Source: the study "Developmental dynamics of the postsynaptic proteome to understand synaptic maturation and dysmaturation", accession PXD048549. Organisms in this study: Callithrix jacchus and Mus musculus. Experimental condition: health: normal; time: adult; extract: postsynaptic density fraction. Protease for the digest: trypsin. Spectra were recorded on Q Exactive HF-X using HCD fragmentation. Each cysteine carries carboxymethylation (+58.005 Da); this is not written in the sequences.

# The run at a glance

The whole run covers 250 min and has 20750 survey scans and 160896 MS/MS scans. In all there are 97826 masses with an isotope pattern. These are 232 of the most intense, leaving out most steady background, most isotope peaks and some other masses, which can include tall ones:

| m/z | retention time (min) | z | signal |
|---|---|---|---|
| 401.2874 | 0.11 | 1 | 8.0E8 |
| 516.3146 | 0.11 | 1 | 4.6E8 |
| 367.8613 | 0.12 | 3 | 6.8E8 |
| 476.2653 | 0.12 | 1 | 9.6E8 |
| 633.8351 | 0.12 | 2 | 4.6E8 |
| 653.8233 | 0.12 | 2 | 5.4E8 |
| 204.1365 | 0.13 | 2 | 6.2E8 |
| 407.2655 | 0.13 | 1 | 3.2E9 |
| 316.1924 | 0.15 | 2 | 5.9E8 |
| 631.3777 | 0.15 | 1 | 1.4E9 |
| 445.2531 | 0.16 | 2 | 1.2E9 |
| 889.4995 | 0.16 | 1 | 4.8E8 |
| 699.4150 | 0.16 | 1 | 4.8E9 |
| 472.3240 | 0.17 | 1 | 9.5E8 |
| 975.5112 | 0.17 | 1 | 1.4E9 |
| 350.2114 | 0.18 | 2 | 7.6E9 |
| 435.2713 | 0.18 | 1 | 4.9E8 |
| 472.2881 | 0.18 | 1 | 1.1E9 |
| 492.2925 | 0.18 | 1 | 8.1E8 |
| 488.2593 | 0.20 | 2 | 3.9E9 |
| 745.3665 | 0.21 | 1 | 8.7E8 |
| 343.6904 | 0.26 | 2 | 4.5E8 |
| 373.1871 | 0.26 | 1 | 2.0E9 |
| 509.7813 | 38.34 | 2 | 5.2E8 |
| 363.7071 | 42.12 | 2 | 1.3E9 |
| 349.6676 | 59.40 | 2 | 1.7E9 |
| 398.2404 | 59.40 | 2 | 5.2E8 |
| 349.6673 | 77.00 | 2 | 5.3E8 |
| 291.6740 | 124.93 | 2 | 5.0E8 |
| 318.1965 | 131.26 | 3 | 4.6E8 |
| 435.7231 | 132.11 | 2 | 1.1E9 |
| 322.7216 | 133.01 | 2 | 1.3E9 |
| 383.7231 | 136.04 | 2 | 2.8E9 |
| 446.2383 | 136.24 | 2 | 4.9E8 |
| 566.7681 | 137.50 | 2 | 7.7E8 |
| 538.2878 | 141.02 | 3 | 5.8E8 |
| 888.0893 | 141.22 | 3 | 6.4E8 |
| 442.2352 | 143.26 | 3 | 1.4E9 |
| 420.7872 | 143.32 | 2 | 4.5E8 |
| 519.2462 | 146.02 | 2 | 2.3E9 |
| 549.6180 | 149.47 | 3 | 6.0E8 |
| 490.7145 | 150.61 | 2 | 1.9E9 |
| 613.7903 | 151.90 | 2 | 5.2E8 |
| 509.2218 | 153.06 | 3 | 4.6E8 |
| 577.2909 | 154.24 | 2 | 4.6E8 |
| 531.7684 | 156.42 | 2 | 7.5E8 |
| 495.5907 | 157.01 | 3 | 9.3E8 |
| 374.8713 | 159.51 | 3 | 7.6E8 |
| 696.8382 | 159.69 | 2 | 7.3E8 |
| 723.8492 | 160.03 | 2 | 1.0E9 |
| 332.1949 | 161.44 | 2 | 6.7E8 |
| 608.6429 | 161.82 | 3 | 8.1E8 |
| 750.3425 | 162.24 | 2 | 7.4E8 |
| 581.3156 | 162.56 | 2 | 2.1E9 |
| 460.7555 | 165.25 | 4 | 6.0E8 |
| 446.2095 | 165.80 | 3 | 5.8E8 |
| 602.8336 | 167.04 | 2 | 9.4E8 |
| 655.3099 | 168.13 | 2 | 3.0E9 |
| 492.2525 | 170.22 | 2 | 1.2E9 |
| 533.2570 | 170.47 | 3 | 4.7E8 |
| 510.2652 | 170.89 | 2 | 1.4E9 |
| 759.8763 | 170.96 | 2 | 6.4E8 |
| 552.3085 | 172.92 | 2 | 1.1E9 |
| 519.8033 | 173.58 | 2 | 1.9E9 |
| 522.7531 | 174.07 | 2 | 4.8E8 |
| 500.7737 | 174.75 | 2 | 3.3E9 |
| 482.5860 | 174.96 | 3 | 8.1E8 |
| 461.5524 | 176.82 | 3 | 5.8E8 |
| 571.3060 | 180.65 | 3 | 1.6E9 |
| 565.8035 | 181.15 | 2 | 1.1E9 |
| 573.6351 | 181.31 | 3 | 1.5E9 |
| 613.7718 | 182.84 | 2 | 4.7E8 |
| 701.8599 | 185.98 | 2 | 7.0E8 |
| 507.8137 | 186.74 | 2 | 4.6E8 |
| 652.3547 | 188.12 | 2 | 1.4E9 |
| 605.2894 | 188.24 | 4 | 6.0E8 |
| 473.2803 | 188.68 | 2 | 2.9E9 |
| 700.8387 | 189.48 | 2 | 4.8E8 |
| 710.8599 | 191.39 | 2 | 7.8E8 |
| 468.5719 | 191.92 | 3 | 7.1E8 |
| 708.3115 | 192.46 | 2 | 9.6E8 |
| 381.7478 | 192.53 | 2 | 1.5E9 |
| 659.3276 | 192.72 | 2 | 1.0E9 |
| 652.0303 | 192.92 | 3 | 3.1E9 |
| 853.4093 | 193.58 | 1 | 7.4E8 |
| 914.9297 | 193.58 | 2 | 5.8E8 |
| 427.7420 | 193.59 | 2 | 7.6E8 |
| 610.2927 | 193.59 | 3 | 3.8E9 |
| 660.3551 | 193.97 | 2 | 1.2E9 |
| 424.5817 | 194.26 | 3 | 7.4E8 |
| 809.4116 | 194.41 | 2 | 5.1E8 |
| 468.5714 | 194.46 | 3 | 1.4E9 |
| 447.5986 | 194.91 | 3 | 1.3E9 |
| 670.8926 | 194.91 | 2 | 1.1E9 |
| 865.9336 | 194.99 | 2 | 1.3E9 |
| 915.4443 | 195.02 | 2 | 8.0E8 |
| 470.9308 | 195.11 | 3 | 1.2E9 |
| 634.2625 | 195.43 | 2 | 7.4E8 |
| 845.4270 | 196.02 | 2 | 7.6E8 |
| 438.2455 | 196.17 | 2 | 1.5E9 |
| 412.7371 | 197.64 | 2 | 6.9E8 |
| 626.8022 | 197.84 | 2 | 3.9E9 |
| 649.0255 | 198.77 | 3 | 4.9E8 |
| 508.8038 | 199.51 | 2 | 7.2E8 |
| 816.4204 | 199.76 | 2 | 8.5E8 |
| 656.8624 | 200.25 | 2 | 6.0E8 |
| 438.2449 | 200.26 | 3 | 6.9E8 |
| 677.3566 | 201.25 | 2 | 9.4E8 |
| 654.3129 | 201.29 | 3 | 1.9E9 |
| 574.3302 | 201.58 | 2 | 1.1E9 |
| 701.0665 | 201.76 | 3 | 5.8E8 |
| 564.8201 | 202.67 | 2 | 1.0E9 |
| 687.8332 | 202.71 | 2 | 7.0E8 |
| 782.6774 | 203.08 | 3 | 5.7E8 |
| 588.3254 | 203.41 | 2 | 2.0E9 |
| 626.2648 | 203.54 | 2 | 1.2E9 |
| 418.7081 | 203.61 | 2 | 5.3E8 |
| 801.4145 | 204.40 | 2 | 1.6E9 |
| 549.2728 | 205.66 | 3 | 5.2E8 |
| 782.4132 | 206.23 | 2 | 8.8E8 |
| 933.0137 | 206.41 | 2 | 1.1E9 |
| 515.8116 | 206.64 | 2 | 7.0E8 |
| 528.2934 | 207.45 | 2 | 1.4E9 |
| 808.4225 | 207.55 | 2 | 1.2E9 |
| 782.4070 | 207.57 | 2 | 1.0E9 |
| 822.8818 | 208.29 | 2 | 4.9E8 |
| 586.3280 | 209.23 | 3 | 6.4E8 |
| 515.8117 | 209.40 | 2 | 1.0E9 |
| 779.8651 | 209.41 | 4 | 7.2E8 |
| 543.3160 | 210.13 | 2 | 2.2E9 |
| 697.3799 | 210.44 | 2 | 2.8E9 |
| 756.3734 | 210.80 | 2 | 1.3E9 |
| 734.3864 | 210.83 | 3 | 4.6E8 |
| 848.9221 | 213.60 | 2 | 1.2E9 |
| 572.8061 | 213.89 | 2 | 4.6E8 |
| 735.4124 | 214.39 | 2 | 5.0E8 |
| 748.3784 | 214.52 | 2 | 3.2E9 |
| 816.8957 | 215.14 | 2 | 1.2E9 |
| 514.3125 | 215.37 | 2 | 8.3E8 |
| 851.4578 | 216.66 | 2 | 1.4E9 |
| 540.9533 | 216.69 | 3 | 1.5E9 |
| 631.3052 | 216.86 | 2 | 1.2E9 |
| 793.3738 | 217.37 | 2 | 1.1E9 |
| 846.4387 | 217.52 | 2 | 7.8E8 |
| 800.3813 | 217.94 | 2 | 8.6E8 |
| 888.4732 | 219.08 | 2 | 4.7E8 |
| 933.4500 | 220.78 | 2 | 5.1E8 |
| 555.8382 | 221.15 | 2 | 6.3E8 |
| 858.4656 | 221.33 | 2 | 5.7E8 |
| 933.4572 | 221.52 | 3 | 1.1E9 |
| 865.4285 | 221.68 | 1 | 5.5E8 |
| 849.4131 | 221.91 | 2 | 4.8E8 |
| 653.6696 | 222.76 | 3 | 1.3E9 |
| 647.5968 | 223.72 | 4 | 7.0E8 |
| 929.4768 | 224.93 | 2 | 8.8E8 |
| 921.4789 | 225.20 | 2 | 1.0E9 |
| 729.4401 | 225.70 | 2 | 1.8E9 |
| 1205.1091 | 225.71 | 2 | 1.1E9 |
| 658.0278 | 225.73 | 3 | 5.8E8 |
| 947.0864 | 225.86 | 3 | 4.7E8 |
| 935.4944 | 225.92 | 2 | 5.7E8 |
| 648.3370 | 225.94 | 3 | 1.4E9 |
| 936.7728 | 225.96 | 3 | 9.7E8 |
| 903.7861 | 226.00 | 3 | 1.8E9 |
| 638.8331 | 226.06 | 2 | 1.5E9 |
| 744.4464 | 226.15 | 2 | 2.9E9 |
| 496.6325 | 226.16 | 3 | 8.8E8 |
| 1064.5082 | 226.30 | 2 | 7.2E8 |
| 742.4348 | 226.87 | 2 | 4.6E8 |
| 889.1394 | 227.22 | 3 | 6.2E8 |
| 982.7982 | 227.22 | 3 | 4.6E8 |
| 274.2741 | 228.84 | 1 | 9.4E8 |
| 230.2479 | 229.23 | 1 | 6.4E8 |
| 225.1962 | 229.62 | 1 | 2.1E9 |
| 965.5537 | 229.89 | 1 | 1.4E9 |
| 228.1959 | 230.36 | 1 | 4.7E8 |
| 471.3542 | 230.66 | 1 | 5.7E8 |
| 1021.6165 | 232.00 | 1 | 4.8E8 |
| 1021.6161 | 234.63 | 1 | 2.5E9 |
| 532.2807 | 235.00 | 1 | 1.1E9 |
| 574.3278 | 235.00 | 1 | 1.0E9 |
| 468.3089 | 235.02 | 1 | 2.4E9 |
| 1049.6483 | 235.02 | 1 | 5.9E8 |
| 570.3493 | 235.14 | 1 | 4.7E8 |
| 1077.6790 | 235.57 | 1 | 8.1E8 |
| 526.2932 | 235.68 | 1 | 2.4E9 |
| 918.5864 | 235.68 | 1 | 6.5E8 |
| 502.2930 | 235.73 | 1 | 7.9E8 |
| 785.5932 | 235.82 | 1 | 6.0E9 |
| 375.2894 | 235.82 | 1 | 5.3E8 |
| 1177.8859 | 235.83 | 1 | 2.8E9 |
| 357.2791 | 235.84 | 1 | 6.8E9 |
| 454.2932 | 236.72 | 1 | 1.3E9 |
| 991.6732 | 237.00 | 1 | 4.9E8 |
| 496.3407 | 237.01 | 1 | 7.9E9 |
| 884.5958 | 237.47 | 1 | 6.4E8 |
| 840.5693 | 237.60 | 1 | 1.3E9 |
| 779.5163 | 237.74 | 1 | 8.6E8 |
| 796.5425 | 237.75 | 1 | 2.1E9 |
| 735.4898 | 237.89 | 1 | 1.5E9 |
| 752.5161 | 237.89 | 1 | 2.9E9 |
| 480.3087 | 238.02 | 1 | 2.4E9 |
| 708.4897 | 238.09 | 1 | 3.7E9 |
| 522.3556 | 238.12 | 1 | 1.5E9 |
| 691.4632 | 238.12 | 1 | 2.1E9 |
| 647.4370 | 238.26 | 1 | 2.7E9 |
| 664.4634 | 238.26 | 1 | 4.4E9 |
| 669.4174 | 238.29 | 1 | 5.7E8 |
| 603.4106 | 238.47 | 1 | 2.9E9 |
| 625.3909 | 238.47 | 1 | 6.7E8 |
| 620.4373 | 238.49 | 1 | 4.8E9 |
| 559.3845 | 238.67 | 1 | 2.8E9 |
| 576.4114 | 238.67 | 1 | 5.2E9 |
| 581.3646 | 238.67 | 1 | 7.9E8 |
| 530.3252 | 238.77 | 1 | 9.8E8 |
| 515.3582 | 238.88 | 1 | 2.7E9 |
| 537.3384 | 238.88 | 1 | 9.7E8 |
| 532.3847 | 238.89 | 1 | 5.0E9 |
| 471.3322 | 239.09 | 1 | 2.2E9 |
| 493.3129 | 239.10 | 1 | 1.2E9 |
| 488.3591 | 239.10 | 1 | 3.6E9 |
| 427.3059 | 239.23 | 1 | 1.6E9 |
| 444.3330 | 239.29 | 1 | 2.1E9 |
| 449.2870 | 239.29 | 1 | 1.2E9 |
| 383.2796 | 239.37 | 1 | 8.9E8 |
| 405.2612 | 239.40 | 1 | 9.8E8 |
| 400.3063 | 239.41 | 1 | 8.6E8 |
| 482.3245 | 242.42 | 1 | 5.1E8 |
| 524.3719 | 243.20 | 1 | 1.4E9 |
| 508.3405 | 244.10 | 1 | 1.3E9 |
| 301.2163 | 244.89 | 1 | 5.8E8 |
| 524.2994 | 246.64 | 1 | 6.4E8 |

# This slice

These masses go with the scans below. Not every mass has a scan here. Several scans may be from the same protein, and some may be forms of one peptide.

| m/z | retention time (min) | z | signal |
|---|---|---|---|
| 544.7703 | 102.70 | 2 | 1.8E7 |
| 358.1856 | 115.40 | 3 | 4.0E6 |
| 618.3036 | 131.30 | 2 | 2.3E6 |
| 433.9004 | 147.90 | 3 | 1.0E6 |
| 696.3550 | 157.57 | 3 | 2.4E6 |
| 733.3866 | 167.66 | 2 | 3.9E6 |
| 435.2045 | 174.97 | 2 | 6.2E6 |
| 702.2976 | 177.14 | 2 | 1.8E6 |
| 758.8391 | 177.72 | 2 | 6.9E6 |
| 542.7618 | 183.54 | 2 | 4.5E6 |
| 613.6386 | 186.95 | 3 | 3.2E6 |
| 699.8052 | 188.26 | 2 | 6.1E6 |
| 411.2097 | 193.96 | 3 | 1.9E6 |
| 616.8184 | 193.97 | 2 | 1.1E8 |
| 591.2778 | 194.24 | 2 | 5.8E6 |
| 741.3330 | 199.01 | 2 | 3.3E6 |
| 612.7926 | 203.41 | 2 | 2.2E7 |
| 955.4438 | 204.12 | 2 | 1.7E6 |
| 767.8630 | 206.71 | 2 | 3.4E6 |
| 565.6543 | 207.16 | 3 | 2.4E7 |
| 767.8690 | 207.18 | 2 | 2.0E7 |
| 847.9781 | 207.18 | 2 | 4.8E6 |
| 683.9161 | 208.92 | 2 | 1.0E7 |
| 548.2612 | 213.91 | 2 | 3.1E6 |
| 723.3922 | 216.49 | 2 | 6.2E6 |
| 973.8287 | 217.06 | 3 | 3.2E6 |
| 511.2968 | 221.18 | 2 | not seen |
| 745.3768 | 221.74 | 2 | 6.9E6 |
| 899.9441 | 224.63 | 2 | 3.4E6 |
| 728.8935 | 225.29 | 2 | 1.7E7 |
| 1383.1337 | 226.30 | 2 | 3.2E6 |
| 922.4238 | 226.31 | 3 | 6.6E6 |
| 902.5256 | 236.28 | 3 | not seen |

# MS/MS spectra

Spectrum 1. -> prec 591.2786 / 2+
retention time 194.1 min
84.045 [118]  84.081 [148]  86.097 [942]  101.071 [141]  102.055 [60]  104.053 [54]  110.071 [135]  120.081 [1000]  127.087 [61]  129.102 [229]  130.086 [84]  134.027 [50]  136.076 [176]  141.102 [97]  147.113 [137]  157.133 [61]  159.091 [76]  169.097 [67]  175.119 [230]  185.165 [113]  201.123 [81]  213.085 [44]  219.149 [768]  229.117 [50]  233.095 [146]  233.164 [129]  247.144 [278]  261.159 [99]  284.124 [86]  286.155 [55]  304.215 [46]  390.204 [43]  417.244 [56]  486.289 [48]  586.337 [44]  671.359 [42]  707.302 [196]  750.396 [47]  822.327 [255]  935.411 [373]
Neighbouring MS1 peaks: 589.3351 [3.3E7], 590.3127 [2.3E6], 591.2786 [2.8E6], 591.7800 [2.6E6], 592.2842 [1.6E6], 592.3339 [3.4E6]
Peptide call: FVIDCEIER, very high, 99%
Source protein: Glutamate receptor (GRIA4, U3F2K5)
Assignments: 84.05 = E-H2O immonium; 86.10 = L/I immonium; 102.06 = E immonium; 120.08 = F immonium; 175.12 = y1; 201.12 = internal-ID-CO; 219.15 = a2; 229.12 = internal-ID; 247.14 = b2; 417.24 = y3; 707.30 = y5; 822.33 = y6; 935.41 = y7

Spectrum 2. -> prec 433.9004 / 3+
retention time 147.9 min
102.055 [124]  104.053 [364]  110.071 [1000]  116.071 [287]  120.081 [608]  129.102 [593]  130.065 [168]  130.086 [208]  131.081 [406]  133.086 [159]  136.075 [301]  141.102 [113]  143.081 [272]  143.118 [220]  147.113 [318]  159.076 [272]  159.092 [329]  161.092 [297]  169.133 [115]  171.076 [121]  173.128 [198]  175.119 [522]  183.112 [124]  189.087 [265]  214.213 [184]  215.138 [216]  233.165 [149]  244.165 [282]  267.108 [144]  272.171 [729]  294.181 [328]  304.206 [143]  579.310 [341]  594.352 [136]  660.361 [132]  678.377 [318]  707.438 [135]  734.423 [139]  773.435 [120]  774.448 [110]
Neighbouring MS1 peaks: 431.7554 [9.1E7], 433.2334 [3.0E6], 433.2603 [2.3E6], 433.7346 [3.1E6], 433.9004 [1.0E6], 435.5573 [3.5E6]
Peptide call: LFHELCPVKR, high, 90%
Source protein: DnaJ homolog subfamily C member 16 (DNAJC16, F6XIZ7)
Assignments: 102.06 = E immonium; 110.07 = H immonium; 120.08 = F immonium; 175.12 = y1; 233.17 = a2; 660.36 = y5; 773.44 = y6

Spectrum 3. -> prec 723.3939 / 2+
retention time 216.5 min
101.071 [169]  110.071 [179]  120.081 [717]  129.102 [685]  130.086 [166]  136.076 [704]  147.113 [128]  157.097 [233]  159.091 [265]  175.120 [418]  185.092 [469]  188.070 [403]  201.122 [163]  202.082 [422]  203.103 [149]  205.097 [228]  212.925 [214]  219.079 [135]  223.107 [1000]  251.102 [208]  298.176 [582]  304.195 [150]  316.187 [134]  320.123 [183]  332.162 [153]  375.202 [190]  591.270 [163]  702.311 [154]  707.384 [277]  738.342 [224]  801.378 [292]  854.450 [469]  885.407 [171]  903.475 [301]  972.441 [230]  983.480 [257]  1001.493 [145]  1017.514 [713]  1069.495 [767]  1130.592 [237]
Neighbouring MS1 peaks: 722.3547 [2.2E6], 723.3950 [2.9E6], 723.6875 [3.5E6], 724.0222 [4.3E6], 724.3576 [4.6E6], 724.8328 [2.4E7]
Peptide call: TTLLYFYQQLR, very high, 99%
Source protein: Protein-tyrosine kinase 2-beta (PTK2B, U3E9K3)
Assignments: 101.07 = Q immonium; 120.08 = F immonium; 136.08 = Y immonium; 175.12 = y1; 185.09 = b2-H2O; 203.10 = b2; 298.18 = b3-H2O; 316.19 = b3; 707.38 = y5; 854.45 = y6; 1017.51 = y7; 1130.59 = y8

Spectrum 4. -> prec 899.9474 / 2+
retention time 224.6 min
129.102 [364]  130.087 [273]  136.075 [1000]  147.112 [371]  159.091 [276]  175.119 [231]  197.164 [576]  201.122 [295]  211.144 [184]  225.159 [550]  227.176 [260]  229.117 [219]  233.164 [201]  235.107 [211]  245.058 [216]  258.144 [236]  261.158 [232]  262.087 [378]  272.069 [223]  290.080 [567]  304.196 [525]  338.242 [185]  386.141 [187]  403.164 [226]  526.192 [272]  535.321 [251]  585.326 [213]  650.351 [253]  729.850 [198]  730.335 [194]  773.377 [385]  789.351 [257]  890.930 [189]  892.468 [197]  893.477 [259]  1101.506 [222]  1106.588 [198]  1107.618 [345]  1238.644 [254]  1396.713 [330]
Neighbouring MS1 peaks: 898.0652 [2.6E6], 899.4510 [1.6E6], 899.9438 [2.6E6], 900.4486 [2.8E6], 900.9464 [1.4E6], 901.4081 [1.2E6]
Peptide call: QCIGTMTIEIDFLQK picked at isotope +1, very high, 99%
Source protein: Vesicle-fusing ATPase (NSF, F6WMH6)
Assignments: 129.10 = y1-H2O; 130.09 = y1-NH3; 147.11 = y1; 258.14 = y2-NH3; 262.09 = a2; 272.07 = b2-H2O; 290.08 = b2; 386.14 = b3-NH3; 403.16 = b3; 535.32 = y4; 650.35 = y5; 890.93 = prec-NH3^2; 892.47 = y7; 893.48 = y7 iso1

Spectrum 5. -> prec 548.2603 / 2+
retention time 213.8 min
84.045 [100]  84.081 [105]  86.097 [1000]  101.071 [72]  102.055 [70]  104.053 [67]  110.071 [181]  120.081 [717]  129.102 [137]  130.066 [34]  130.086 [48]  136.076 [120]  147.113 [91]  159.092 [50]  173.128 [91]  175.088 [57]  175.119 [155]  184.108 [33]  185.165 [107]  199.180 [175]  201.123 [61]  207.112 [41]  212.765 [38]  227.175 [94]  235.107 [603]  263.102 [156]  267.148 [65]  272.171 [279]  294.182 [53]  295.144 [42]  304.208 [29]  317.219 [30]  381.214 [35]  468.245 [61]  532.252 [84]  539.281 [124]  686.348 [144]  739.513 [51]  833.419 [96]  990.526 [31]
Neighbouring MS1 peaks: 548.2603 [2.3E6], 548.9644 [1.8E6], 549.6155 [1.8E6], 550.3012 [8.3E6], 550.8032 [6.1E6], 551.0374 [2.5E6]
Peptide call: DFFFASSFK, very high, 99%
Source protein: Leucine rich repeat LGI family member 2 (LGI2, A0A8J8YCU6)
Assignments: 84.08 = K-NH3 immonium; 120.08 = F immonium; 129.10 = y1-H2O; 130.09 = y1-NH3; 147.11 = y1; 235.11 = a2; 263.10 = b2; 294.18 = y2; 381.21 = y3; 468.25 = y4; 539.28 = y5; 686.35 = y6; 833.42 = y7

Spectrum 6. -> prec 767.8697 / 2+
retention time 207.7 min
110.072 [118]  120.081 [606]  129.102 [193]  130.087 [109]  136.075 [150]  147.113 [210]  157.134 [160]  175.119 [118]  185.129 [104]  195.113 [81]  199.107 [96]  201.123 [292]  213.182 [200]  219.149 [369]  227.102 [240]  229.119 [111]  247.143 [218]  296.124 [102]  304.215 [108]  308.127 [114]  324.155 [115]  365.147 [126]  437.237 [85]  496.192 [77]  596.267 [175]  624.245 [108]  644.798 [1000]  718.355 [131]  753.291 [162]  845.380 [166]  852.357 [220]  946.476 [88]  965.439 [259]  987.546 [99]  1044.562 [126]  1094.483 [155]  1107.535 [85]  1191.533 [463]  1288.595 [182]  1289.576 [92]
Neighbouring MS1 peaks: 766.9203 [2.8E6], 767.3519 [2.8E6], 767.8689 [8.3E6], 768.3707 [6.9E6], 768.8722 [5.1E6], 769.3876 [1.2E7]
Peptide call: VFPPEIVEQMGCK, very high, 99%
Source protein: Vesicle-fusing ATPase (NSF, F6WMH6)
Assignments: 120.08 = F immonium; 129.10 = y1-H2O; 130.09 = y1-NH3; 147.11 = y1; 195.11 = internal-PP; 199.11 = internal-PE-CO; 201.12 = internal-VE-CO; 219.15 = a2; 227.10 = internal-PE; 229.12 = internal-VE; 247.14 = b2; 308.13 = y2; 324.16 = internal-PPE; 365.15 = y3; 437.24 = internal-PPEI; 496.19 = y4; 596.27 = y10^2; 624.25 = y5; 644.80 = y11^2; 753.29 = y6; 852.36 = y7; 965.44 = y8; 1094.48 = y9; 1191.53 = y10; 1288.60 = y11

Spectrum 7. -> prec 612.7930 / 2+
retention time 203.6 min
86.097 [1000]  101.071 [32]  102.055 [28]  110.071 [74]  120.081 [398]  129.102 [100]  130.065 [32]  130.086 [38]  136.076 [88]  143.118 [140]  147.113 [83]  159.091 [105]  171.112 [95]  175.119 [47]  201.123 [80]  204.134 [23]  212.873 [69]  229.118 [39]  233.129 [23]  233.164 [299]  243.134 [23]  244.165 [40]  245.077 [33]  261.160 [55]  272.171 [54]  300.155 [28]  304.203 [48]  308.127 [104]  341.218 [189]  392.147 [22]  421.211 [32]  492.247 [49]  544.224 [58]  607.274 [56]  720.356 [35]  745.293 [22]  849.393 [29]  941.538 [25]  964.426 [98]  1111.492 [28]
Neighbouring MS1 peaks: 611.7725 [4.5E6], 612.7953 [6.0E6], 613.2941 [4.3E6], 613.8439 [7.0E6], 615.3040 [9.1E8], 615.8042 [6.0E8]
Peptide call: IFDEIDAICK, very high, 99%
Source protein: Vesicle-fusing ATPase (NSF, F6WMH6)
Assignments: 86.10 = L/I immonium; 102.06 = E immonium; 120.08 = F immonium; 129.10 = y1-H2O; 130.09 = y1-NH3; 147.11 = y1; 201.12 = internal-ID-CO; 229.12 = internal-ID; 233.16 = a2; 243.13 = internal-EI; 245.08 = internal-DE; 261.16 = b2; 300.16 = internal-IDA; 308.13 = y2; 392.15 = internal-FDE; 421.21 = y3; 492.25 = y4; 607.27 = y5; 720.36 = y6; 849.39 = y7; 964.43 = y8; 1111.49 = y9

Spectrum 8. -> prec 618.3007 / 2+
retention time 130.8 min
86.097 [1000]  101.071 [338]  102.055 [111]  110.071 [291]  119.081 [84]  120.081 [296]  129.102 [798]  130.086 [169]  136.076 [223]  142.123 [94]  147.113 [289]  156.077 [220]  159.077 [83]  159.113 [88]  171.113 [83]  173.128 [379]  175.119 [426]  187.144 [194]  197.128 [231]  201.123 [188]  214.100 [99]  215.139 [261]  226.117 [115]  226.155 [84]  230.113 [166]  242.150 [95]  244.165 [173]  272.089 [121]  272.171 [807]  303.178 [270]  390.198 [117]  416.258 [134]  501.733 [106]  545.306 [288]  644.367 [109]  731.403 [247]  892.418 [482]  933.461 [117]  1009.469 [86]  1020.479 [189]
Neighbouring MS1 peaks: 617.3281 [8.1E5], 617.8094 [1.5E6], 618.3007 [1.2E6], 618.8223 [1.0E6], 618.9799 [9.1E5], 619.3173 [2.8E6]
Peptide call: SLTNCAVVNEK, very low, 30%; alternatively anything else, moderate, 70%
Source protein: Vesicle-fusing ATPase (NSF, F6WMH6), if the peptide is right
Assignments: 86.10 = L/I immonium; 102.06 = E immonium; 129.10 = y1-H2O; 130.09 = y1-NH3; 147.11 = y1; 173.13 = a2; 201.12 = b2; 390.20 = y3

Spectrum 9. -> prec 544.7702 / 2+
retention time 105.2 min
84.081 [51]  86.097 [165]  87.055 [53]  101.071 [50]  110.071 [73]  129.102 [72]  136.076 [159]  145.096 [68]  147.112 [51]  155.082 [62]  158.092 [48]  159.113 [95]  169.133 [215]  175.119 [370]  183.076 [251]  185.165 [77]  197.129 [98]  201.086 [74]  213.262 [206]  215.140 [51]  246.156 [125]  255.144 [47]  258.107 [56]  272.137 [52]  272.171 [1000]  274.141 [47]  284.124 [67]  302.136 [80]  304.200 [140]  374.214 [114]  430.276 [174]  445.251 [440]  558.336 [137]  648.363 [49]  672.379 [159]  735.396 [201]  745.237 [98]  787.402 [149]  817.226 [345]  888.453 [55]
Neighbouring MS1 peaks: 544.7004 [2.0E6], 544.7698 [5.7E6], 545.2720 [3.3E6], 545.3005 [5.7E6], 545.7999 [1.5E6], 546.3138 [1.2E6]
Peptide call: AETNTGKDPR, low, 60%; alternatively anything else, low, 40%
Source protein: Serine--tRNA ligase, mitochondrial (SARS2, F6VDA5), if the peptide is right
Assignments: 84.08 = K-NH3 immonium; 87.06 = N immonium; 158.09 = y1-NH3; 175.12 = y1; 183.08 = b2-H2O; 201.09 = b2; 255.14 = y2-NH3; 272.17 = y2; 274.14 = a3; 284.12 = b3-H2O; 302.14 = b3; 787.40 = y7; 888.45 = y8

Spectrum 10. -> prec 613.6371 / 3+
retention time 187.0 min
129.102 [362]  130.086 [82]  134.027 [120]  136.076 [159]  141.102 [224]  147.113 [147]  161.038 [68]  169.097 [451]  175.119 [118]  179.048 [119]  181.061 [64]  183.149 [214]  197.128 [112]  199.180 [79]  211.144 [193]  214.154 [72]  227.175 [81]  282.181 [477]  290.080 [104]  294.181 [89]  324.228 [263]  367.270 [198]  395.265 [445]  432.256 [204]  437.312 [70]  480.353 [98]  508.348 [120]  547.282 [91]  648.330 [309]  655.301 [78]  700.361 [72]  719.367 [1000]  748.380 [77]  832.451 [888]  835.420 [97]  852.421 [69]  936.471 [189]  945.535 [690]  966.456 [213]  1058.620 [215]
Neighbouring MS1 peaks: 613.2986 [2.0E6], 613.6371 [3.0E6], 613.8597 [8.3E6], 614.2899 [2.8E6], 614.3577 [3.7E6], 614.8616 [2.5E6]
Peptide call: QLTSQDAKPTCLAEFK picked at isotope +1, low, 60%; alternatively anything else, low, 40%
Source protein: Protein-tyrosine kinase 2-beta (PTK2B, U3E9K3), if the peptide is right
Assignments: 129.10 = y1-H2O; 130.09 = y1-NH3; 147.11 = y1; 214.15 = a2; 294.18 = y2; 655.30 = b6-H2O; 966.46 = y8

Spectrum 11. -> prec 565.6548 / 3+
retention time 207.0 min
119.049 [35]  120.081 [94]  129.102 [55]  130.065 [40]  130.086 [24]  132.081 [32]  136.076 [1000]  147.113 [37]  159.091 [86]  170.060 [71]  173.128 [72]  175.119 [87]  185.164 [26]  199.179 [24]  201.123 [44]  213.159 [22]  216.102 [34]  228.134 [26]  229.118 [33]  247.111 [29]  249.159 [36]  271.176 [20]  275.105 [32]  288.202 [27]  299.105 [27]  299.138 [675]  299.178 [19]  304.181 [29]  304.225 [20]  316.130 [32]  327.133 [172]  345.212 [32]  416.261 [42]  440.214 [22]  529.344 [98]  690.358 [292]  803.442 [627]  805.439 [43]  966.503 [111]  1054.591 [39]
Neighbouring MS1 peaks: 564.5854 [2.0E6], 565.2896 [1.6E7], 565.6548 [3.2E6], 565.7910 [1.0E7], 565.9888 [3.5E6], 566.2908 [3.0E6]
Peptide call: WEVLIGSTHILTPTK, high, 90%
Source protein: Syntaxin-binding protein 1 (STXBP1, F6SYW8)
Assignments: 129.10 = y1-H2O; 130.09 = y1-NH3; 147.11 = y1; 159.09 = W immonium; 271.18 = y5-H2O^2; 316.13 = b2; 345.21 = y3; 1054.59 = y10
Apparently also in the isolation window: YYLCLQLR [z=2] - 175.12 = y1; 288.20 = y2; 327.13 = b2; 416.26 = y3; 529.34 = y4; 690.36 = y5; 803.44 = y6; 966.50 = y7

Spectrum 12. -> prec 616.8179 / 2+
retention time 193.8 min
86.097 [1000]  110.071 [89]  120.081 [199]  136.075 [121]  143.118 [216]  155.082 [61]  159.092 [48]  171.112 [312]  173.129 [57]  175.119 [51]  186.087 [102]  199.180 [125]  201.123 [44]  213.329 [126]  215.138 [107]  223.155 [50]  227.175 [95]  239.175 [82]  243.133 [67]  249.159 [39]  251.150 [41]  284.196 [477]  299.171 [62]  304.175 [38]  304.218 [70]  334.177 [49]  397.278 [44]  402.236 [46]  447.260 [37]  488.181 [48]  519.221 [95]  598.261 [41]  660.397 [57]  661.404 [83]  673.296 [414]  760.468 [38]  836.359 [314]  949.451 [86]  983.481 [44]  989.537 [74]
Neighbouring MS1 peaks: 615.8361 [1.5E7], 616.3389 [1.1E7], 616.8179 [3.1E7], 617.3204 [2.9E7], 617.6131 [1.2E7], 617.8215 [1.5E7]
Peptide call: GILLYGPPGCGK, high, 90%
Source protein: Vesicle-fusing ATPase (NSF, F6WMH6)
Assignments: 86.10 = L/I immonium; 136.08 = Y immonium; 143.12 = a2; 155.08 = internal-GP; 171.11 = b2; 199.18 = internal-IL-CO; 227.18 = internal-IL; 284.20 = b3; 334.18 = internal-LYG; 397.28 = b4; 447.26 = internal-LLYG; 519.22 = y5; 673.30 = y7; 836.36 = y8; 949.45 = y9

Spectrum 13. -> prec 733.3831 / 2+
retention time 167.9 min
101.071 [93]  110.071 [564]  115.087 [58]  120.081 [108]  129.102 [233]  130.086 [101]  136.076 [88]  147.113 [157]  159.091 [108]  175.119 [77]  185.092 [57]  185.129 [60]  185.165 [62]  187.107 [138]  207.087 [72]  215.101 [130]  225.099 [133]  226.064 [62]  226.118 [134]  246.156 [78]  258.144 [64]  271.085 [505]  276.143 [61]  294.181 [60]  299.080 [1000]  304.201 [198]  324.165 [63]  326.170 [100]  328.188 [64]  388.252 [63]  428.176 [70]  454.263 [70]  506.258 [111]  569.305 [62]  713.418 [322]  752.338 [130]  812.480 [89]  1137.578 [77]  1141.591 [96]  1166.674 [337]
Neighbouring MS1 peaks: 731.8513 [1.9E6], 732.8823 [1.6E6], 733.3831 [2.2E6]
Peptide call: HCPSAVVPVELQK picked at isotope +1, high, 85%; alternatively anything else, very low, 15%
Source protein: Constitutive coactivator of PPAR-gamma-like protein 1 (FAM120A, U3BAQ1)
Assignments: 101.07 = Q immonium; 110.07 = H immonium; 129.10 = y1-H2O; 130.09 = y1-NH3; 147.11 = y1; 185.09 = internal-PS; 258.14 = y2-NH3; 271.09 = a2; 299.08 = b2; 326.17 = internal-PVE; 388.25 = y3; 454.26 = internal-PSAVV; 713.42 = y6; 752.34 = b7; 812.48 = y7; 1166.67 = y11

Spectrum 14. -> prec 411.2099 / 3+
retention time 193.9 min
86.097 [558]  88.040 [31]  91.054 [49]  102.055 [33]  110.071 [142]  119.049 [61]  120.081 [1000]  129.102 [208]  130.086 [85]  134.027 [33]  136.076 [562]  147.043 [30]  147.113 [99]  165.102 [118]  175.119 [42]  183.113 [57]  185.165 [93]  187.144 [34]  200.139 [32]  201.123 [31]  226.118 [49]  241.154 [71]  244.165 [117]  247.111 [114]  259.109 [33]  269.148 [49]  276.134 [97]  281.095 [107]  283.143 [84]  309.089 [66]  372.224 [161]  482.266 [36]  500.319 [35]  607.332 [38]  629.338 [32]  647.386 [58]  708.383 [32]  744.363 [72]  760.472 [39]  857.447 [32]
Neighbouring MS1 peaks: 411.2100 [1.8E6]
Peptide call: YFCLFKPQK, very high, 99%
Source protein: DnaJ homolog subfamily C member 16 (DNAJC16, F6XIZ7)
Assignments: 86.10 = L/I immonium; 120.08 = F immonium; 129.10 = y1-H2O; 130.09 = y1-NH3; 136.08 = Y immonium; 147.11 = y1; 226.12 = internal-PQ; 281.10 = internal-FC-CO; 283.14 = a2; 309.09 = internal-FC; 372.22 = y3; 500.32 = y4; 647.39 = y5; 760.47 = y6

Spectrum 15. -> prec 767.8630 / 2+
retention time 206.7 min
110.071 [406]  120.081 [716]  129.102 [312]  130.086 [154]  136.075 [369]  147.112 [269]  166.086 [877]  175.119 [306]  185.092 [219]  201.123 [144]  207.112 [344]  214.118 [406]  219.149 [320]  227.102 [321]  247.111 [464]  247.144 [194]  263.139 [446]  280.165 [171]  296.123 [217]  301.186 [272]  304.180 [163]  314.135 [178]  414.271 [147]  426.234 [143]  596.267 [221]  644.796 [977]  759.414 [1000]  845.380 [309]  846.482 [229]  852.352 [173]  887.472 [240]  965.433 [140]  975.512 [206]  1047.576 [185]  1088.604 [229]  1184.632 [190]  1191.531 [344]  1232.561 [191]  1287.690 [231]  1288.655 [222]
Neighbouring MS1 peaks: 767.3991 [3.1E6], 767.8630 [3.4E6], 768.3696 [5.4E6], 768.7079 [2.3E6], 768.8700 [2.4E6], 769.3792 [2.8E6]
Same precursor as scan 6. Shared peaks include that scan's b2, y1, y7, y8, y10, y10^2 and y11^2.
Peptide call: VFPPEIVEQMGCK, high, 90%
Source protein: Vesicle-fusing ATPase (NSF, F6WMH6)
Assignments: 120.08 = F immonium; 129.10 = y1-H2O; 130.09 = y1-NH3; 147.11 = y1; 219.15 = a2; 247.14 = b2; 596.27 = y10^2; 644.80 = y11^2; 852.35 = y7; 965.43 = y8; 1191.53 = y10

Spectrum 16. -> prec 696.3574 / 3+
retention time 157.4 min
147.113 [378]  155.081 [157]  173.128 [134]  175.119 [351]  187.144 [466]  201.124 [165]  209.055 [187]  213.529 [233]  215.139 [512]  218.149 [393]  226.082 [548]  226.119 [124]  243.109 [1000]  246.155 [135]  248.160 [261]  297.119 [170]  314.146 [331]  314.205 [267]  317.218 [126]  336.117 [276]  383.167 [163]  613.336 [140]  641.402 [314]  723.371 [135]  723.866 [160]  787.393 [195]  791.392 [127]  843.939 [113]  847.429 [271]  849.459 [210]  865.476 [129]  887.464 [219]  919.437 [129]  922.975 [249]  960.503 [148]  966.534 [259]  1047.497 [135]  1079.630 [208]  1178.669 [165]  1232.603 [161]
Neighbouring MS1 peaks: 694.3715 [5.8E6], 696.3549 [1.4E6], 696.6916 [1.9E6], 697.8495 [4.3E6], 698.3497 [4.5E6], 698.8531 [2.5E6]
Peptide call: NQASIQGRPPYAASAEEVAK, high, 90%
Source protein: Constitutive coactivator of PPAR-gamma-like protein 1 (FAM120A, U3BAQ1)
Assignments: 147.11 = y1; 201.12 = y2-NH3; 218.15 = y2; 226.08 = b2-NH3; 243.11 = b2; 297.12 = b3-NH3; 314.15 = b3; 317.22 = y3; 383.17 = b4-H2O; 723.37 = y14^2; 723.87 = y14^2 iso1; 787.39 = y15^2; 843.94 = y16^2; 887.46 = y17^2; 922.98 = y18^2; 1232.60 = y12

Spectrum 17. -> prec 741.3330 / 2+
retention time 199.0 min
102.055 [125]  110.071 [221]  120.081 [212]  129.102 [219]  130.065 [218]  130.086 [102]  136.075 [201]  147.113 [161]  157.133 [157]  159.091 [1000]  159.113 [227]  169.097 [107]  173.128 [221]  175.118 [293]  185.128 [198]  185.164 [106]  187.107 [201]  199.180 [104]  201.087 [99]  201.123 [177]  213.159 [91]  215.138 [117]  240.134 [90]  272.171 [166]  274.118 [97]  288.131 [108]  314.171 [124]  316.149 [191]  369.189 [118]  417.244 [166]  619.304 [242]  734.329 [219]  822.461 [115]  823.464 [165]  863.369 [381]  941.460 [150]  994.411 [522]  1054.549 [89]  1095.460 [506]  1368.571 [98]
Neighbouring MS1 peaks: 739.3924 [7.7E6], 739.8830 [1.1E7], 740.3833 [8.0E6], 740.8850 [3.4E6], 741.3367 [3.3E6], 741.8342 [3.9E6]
Peptide call: ISWTMEDSDLER, very high, 99%
Source protein: Phytanoyl-CoA hydroxylase-interacting protein (PHYHIP, A0A8I3WCY7)
Assignments: 102.06 = E immonium; 159.09 = W immonium; 173.13 = a2; 175.12 = y1; 201.12 = b2; 274.12 = internal-SW; 288.13 = internal-WT; 316.15 = internal-SDL; 369.19 = b3-H2O; 417.24 = y3; 619.30 = y5; 734.33 = y6; 994.41 = y8; 1095.46 = y9; 1368.57 = y11

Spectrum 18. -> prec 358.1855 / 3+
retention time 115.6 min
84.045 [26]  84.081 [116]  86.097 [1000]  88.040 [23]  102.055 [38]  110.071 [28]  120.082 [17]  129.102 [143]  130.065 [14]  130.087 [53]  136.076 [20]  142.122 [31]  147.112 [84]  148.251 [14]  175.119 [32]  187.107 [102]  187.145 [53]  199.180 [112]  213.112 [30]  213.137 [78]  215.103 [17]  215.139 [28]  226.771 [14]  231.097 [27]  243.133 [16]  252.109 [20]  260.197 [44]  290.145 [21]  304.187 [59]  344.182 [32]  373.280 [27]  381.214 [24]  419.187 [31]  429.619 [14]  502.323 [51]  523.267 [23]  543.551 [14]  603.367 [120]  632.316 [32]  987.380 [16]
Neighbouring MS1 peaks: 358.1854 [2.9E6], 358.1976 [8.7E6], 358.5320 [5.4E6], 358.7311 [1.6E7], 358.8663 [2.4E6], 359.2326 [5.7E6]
Peptide call: no peptide assigned

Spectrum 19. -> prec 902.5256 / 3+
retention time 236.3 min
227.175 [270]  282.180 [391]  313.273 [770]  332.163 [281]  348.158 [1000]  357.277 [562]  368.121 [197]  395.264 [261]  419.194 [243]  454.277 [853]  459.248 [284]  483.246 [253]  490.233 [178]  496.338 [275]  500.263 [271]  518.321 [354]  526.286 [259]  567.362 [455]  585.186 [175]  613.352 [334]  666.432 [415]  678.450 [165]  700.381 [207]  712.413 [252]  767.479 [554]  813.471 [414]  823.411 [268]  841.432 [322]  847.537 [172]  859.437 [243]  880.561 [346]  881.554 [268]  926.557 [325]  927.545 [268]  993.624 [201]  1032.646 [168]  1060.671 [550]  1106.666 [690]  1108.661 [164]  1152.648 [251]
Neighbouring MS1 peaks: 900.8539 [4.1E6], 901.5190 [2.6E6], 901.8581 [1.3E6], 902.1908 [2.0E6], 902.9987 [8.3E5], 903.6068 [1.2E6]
Peptide call: RGGGGALGLLLLLLGAACLIPRSAQVR picked at isotope +2, low, 55%; alternatively VVLAAADLGTEAGVQRLLSAVRELPR picked at isotope +1, very low, 5%; alternatively anything else, low, 40%
The fragments do not clearly separate these candidates.
Source protein: Leucine rich repeat LGI family member 2 (LGI2, A0A8J8YCU6), if the peptide is right
Assignments, assuming the first: 700.38 = y13^2; 813.47 = y7; 926.56 = y8; 1060.67 = b12-H2O

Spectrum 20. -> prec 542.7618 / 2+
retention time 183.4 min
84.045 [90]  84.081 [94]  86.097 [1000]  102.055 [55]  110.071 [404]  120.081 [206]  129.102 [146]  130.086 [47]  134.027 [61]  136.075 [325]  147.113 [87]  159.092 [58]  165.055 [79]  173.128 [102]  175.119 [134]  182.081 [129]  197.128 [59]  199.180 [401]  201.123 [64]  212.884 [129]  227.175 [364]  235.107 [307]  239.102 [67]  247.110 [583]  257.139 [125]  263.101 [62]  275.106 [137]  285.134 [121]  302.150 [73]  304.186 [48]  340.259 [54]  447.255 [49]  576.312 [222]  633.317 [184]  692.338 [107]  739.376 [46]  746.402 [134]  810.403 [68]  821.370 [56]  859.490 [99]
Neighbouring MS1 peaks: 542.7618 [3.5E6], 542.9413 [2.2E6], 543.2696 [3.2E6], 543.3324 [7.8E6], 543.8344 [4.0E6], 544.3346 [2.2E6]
Peptide call: CIAYPFNAK, very high, 99%
Source protein: Calcium-dependent secretion activator 1 (Cadps, Q80TJ1, Mus musculus) (or a close relative)
Assignments: 84.08 = K-NH3 immonium; 86.10 = L/I immonium; 120.08 = F immonium; 129.10 = y1-H2O; 130.09 = y1-NH3; 134.03 = a1; 136.08 = Y immonium; 147.11 = y1; 201.12 = y2-NH3; 235.11 = internal-AY; 247.11 = a2; 275.11 = b2; 576.31 = y5; 739.38 = y6; 810.40 = y7

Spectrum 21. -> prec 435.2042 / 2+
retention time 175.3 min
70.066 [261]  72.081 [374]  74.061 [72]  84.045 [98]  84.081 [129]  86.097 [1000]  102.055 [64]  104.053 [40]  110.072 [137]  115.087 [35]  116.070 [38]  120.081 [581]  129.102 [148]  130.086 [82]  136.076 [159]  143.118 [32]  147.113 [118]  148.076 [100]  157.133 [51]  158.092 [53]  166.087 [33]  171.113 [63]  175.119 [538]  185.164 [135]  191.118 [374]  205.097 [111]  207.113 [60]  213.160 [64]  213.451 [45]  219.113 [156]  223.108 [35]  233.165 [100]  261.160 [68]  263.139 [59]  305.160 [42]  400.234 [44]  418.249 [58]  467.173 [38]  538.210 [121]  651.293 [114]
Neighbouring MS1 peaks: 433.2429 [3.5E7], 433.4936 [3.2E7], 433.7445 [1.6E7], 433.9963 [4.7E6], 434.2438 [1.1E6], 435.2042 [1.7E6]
Peptide call: AFLACMR, high, 95%
Source protein: Constitutive coactivator of PPAR-gamma-like protein 1 (FAM120A, U3BAQ1)
Assignments: 86.10 = L/I immonium; 104.05 = M immonium; 120.08 = F immonium; 158.09 = y1-NH3; 175.12 = y1; 191.12 = a2; 219.11 = b2; 233.17 = internal-FL-CO; 261.16 = internal-FL; 467.17 = y3; 538.21 = y4; 651.29 = y5

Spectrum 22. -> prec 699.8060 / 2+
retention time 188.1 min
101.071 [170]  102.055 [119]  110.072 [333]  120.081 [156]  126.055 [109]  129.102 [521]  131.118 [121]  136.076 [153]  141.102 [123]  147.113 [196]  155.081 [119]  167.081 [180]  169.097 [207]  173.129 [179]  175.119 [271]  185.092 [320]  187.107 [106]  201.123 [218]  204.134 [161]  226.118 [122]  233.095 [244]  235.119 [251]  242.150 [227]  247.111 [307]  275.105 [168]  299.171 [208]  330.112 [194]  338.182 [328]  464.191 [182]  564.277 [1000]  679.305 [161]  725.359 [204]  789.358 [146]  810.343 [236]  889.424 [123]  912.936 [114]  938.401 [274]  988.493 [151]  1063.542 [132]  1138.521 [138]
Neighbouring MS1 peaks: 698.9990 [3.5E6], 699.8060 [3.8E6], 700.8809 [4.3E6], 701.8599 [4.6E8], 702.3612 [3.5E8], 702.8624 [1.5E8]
Peptide call: EMSLQMDPEYR, very high, 99%
Source protein: Vesicle-fusing ATPase (NSF, F6WMH6)
Assignments: 101.07 = Q immonium; 102.06 = a1; 136.08 = Y immonium; 175.12 = y1; 233.10 = a2; 330.11 = b3-H2O; 338.18 = y2; 564.28 = y4; 679.31 = y5; 810.34 = y6; 938.40 = y7; 1138.52 = y9

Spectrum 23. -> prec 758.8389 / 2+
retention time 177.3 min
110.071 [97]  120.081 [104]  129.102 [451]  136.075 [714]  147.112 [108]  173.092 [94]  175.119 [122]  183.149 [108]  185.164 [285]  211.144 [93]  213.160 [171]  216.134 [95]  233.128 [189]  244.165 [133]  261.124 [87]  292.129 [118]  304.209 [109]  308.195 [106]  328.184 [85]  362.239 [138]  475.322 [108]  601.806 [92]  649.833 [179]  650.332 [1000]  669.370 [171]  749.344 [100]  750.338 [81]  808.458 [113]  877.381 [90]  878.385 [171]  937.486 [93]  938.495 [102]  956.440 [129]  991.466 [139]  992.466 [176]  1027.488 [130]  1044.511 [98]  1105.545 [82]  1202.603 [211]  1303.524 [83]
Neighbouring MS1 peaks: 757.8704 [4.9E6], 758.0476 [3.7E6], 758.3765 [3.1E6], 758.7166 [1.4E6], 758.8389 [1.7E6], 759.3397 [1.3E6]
Peptide call: IVYCTMEVEGGEK picked at isotope +1, low, 50%; alternatively anything else, low, 50%
Source protein: Calcium-dependent secretion activator 1 (Cadps, Q80TJ1, Mus musculus) (or a close relative), if the peptide is right
Assignments: 129.10 = y1-H2O; 136.08 = Y immonium; 147.11 = y1; 185.16 = a2; 213.16 = b2; 749.34 = prec-H2O^2; 878.39 = y8; 1303.52 = y11

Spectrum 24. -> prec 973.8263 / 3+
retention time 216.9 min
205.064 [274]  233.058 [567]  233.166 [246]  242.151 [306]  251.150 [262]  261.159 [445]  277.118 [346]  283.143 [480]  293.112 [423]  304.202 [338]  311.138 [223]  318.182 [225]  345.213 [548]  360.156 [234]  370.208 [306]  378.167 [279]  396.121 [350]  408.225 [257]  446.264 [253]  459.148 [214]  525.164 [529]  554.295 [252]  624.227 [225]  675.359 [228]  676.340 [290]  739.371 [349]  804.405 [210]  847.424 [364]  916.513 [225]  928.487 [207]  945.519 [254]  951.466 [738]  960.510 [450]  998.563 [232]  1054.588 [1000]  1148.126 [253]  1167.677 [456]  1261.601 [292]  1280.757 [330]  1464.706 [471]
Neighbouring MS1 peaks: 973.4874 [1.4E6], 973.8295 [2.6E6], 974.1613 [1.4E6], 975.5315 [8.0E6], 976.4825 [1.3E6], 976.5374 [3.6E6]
Peptide call: CAYEVTQAN[Deamidated]GKWEVLIGSTHILTPTK picked at isotope +1, high, 85%; alternatively anything else, very low, 15%
Source protein: Syntaxin-binding protein 1 (STXBP1, F6SYW8)
Assignments: 205.06 = a2; 233.06 = b2; 345.21 = y3; 396.12 = b3; 446.26 = y4; 525.16 = b4; 624.23 = b5; 1054.59 = y10; 1148.13 = y21^2; 1167.68 = y11; 1280.76 = y12

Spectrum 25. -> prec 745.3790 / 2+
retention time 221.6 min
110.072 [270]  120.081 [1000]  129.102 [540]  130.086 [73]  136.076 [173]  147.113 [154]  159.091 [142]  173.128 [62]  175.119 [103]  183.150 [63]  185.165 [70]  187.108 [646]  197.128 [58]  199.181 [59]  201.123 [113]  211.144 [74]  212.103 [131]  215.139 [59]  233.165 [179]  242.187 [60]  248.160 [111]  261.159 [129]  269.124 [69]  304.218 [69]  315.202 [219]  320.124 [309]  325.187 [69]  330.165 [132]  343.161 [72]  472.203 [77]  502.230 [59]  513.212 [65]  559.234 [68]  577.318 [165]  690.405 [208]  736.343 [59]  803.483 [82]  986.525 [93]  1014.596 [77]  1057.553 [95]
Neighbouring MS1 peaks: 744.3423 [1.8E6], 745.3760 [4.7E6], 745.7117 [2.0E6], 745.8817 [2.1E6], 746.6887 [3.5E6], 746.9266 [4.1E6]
Peptide call: GDFLASLENDIKPA, moderate, 80%; alternatively anything else, very low, 20%
Source protein: Vesicle-fusing ATPase (NSF, F6WMH6), if the peptide is right
Assignments: 120.08 = F immonium; 173.13 = internal-SL-CO; 187.11 = y2; 201.12 = internal-SL; 233.17 = internal-FL-CO; 242.19 = internal-IK; 261.16 = internal-FL; 315.20 = y3; 320.12 = b3; 330.17 = internal-SLE; 343.16 = internal-NDI; 472.20 = internal-LEND; 1057.55 = y10

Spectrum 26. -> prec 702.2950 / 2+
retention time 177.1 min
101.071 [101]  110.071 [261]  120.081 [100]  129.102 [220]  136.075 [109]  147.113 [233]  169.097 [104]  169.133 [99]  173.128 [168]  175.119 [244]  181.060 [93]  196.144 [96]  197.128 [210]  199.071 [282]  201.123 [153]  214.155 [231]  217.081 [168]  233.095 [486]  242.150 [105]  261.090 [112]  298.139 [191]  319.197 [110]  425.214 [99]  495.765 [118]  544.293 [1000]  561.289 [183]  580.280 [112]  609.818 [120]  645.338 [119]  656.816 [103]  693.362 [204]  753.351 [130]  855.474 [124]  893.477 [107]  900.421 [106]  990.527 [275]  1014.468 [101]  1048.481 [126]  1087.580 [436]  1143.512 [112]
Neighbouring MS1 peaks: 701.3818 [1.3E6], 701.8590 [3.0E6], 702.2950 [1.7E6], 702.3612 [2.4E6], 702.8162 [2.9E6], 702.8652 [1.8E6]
Peptide call: CVENFNDVSYR, very high, 99%
Source protein: Glutamate receptor (GRIA4, U3F2K5)
Assignments: 120.08 = F immonium; 136.08 = Y immonium; 175.12 = y1; 233.10 = a2; 261.09 = b2; 425.21 = y3; 753.35 = y6; 900.42 = y7; 1014.47 = y8; 1143.51 = y9

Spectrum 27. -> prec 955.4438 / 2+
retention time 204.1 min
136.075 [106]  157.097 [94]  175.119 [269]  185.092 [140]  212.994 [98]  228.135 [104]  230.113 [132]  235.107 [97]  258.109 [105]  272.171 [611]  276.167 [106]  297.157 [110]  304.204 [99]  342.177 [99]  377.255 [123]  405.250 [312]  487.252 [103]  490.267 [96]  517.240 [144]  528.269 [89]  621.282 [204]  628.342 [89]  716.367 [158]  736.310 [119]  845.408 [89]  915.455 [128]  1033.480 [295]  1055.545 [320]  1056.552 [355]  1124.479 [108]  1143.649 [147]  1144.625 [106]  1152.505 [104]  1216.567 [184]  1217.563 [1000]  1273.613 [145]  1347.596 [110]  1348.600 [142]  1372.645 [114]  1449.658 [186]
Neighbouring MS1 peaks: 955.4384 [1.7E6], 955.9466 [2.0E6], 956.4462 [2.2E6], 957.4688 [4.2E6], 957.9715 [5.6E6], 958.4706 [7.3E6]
Peptide call: FSVQTMCPIEGEGNIAR, high, 90%
Source protein: Aminoacyl tRNA synthase complex-interacting multifunctional protein 2 (Aimp2, Q8R010, Mus musculus)
Assignments: 175.12 = y1; 235.11 = b2; 716.37 = y7; 845.41 = y8; 1055.55 = y10; 1056.55 = y10 iso1; 1216.57 = y11; 1347.60 = y12; 1348.60 = y12 iso1

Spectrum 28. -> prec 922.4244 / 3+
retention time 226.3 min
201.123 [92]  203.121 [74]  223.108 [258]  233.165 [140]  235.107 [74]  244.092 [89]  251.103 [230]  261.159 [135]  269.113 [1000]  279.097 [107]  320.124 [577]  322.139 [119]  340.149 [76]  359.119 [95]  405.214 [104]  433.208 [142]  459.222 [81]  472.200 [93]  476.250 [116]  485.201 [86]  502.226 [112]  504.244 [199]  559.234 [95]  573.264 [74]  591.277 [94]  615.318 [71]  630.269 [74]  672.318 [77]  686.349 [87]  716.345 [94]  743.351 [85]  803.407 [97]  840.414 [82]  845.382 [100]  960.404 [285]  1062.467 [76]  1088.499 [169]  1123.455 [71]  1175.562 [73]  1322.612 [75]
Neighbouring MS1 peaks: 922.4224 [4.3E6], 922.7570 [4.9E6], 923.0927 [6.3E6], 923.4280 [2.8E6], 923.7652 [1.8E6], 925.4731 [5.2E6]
Peptide call: GDFLASLENDIKPAFGTNQEDYASY, high, 90%
Source protein: Vesicle-fusing ATPase (NSF, F6WMH6)
Assignments: 201.12 = internal-SL; 233.17 = internal-FL-CO; 235.11 = internal-YA; 244.09 = internal-EN; 251.10 = y2-H2O; 261.16 = internal-FL; 269.11 = y2; 279.10 = internal-DY; 320.12 = b3; 322.14 = y3-H2O; 340.15 = y3; 359.12 = internal-END; 405.21 = a4; 433.21 = b4; 472.20 = internal-LEND; 476.25 = a5; 485.20 = y4-H2O; 504.24 = b5; 573.26 = b6-H2O; 591.28 = b6; 686.35 = b7-H2O; 1062.47 = b10; 1175.56 = b11

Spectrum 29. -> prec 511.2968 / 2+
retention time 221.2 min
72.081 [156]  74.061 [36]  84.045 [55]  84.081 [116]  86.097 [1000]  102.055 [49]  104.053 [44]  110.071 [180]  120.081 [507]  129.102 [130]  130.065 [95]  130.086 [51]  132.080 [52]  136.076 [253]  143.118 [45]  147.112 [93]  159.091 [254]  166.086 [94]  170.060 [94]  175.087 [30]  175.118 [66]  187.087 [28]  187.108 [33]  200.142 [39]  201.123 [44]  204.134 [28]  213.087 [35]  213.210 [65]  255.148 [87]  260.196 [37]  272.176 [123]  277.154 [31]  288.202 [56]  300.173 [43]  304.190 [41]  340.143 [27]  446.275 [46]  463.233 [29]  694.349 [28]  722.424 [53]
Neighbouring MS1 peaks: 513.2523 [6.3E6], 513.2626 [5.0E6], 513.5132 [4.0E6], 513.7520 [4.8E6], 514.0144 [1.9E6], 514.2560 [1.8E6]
Peptide call: WLYLWLK, very high, 99%
Source protein: Leucine rich repeat LGI family member 2 (LGI2, A0A8J8YCU6)
Assignments: 84.08 = K-NH3 immonium; 86.10 = L/I immonium; 129.10 = y1-H2O; 130.09 = y1-NH3; 136.08 = Y immonium; 147.11 = y1; 159.09 = W immonium; 260.20 = y2; 272.18 = a2; 277.15 = internal-LY; 300.17 = b2; 446.28 = y3; 463.23 = b3; 722.42 = y5

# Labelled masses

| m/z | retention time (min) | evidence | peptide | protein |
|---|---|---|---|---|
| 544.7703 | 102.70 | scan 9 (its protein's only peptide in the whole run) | AETNTGKDPR (uncertain) | SARS2, if the peptide is right (rests on one peptide) |
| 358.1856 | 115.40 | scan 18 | unlabelled | - |
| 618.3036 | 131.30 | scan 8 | SLTNCAVVNEK (only a guess) | NSF, if the peptide is right |
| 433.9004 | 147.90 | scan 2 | LFHELCPVKR | DNAJC16 |
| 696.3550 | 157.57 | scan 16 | NQASIQGRPPYAASAEEVAK | FAM120A |
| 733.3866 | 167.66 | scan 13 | HCPSAVVPVELQK picked at isotope +1 | FAM120A |
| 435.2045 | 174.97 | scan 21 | AFLACMR | FAM120A |
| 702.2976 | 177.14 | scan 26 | CVENFNDVSYR | GRIA4 |
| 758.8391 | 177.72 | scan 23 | IVYCTMEVEGGEK picked at isotope +1 (uncertain) | Cadps (or a close relative), if the peptide is right |
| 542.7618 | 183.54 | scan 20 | CIAYPFNAK | Cadps (or a close relative) |
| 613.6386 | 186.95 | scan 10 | QLTSQDAKPTCLAEFK picked at isotope +1 (uncertain) | PTK2B, if the peptide is right |
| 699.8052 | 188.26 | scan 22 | EMSLQMDPEYR | NSF |
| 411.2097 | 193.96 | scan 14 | YFCLFKPQK | DNAJC16 |
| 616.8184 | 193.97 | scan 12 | GILLYGPPGCGK | NSF |
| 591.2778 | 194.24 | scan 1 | FVIDCEIER | GRIA4 |
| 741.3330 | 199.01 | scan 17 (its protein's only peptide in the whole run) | ISWTMEDSDLER | PHYHIP (rests on one peptide) |
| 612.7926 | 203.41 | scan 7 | IFDEIDAICK | NSF |
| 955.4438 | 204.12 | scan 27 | FSVQTMCPIEGEGNIAR | Aimp2 |
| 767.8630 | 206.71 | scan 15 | VFPPEIVEQMGCK | NSF |
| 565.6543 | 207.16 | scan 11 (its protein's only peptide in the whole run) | WEVLIGSTHILTPTK | STXBP1 (rests on one peptide) |
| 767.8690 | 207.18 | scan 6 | VFPPEIVEQMGCK | NSF |
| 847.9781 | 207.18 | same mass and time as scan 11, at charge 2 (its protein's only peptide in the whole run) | WEVLIGSTHILTPTK | STXBP1 (rests on one peptide) |
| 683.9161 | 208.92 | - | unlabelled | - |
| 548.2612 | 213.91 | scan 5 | DFFFASSFK | LGI2 |
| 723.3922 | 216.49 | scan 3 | TTLLYFYQQLR | PTK2B |
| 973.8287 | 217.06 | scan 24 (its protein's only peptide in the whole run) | CAYEVTQAN[Deamidated]GKWEVLIGSTHILTPTK picked at isotope +1 | STXBP1 (rests on one peptide) |
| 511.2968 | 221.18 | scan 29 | WLYLWLK | LGI2 |
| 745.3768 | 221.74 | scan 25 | GDFLASLENDIKPA (uncertain) | NSF, if the peptide is right |
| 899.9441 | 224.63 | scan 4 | QCIGTMTIEIDFLQK picked at isotope +1 | NSF |
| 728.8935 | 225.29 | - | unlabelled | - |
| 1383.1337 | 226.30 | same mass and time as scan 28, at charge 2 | GDFLASLENDIKPAFGTNQEDYASY | NSF |
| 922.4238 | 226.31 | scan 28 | GDFLASLENDIKPAFGTNQEDYASY | NSF |
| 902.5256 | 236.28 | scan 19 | RGGGGALGLLLLLLGAACLIPRSAQVR picked at isotope +2 (uncertain) | LGI2, if the peptide is right |

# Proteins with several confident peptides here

- Scans 1 and 26: 2 peptides of Glutamate receptor (GRIA4, U3F2K5). These scans cover residues 185-195 and 209-217 of its 902 residues.
- Scans 2 and 14: 2 peptides of DnaJ homolog subfamily C member 16 (DNAJC16, F6XIZ7). These scans cover residues 370-379 and 707-715 of its 782 residues.
- Scans 4, 6, 7, 12, 15, 22 and 28: 6 peptides of Vesicle-fusing ATPase (NSF, F6WMH6). These scans cover residues 156-170, 305-317, 321-332, 392-401, 544-568 and 781-791 of its 835 residues. Scans 8 and 25 may belong here too.
- Scans 5 and 29: 2 peptides of Leucine rich repeat LGI family member 2 (LGI2, A0A8J8YCU6). These scans cover residues 177-183 and 522-530 of its 545 residues. Scan 19 may belong here too.
- Scans 11 and 24: 2 peptides of Syntaxin-binding protein 1 (STXBP1, F6SYW8). These scans cover residues 552-577 of its 603 residues.
- Scans 13, 16 and 21: 3 peptides of Constitutive coactivator of PPAR-gamma-like protein 1 (FAM120A, U3BAQ1). These scans cover residues 13-25, 690-696 and 1010-1029 of its 1118 residues.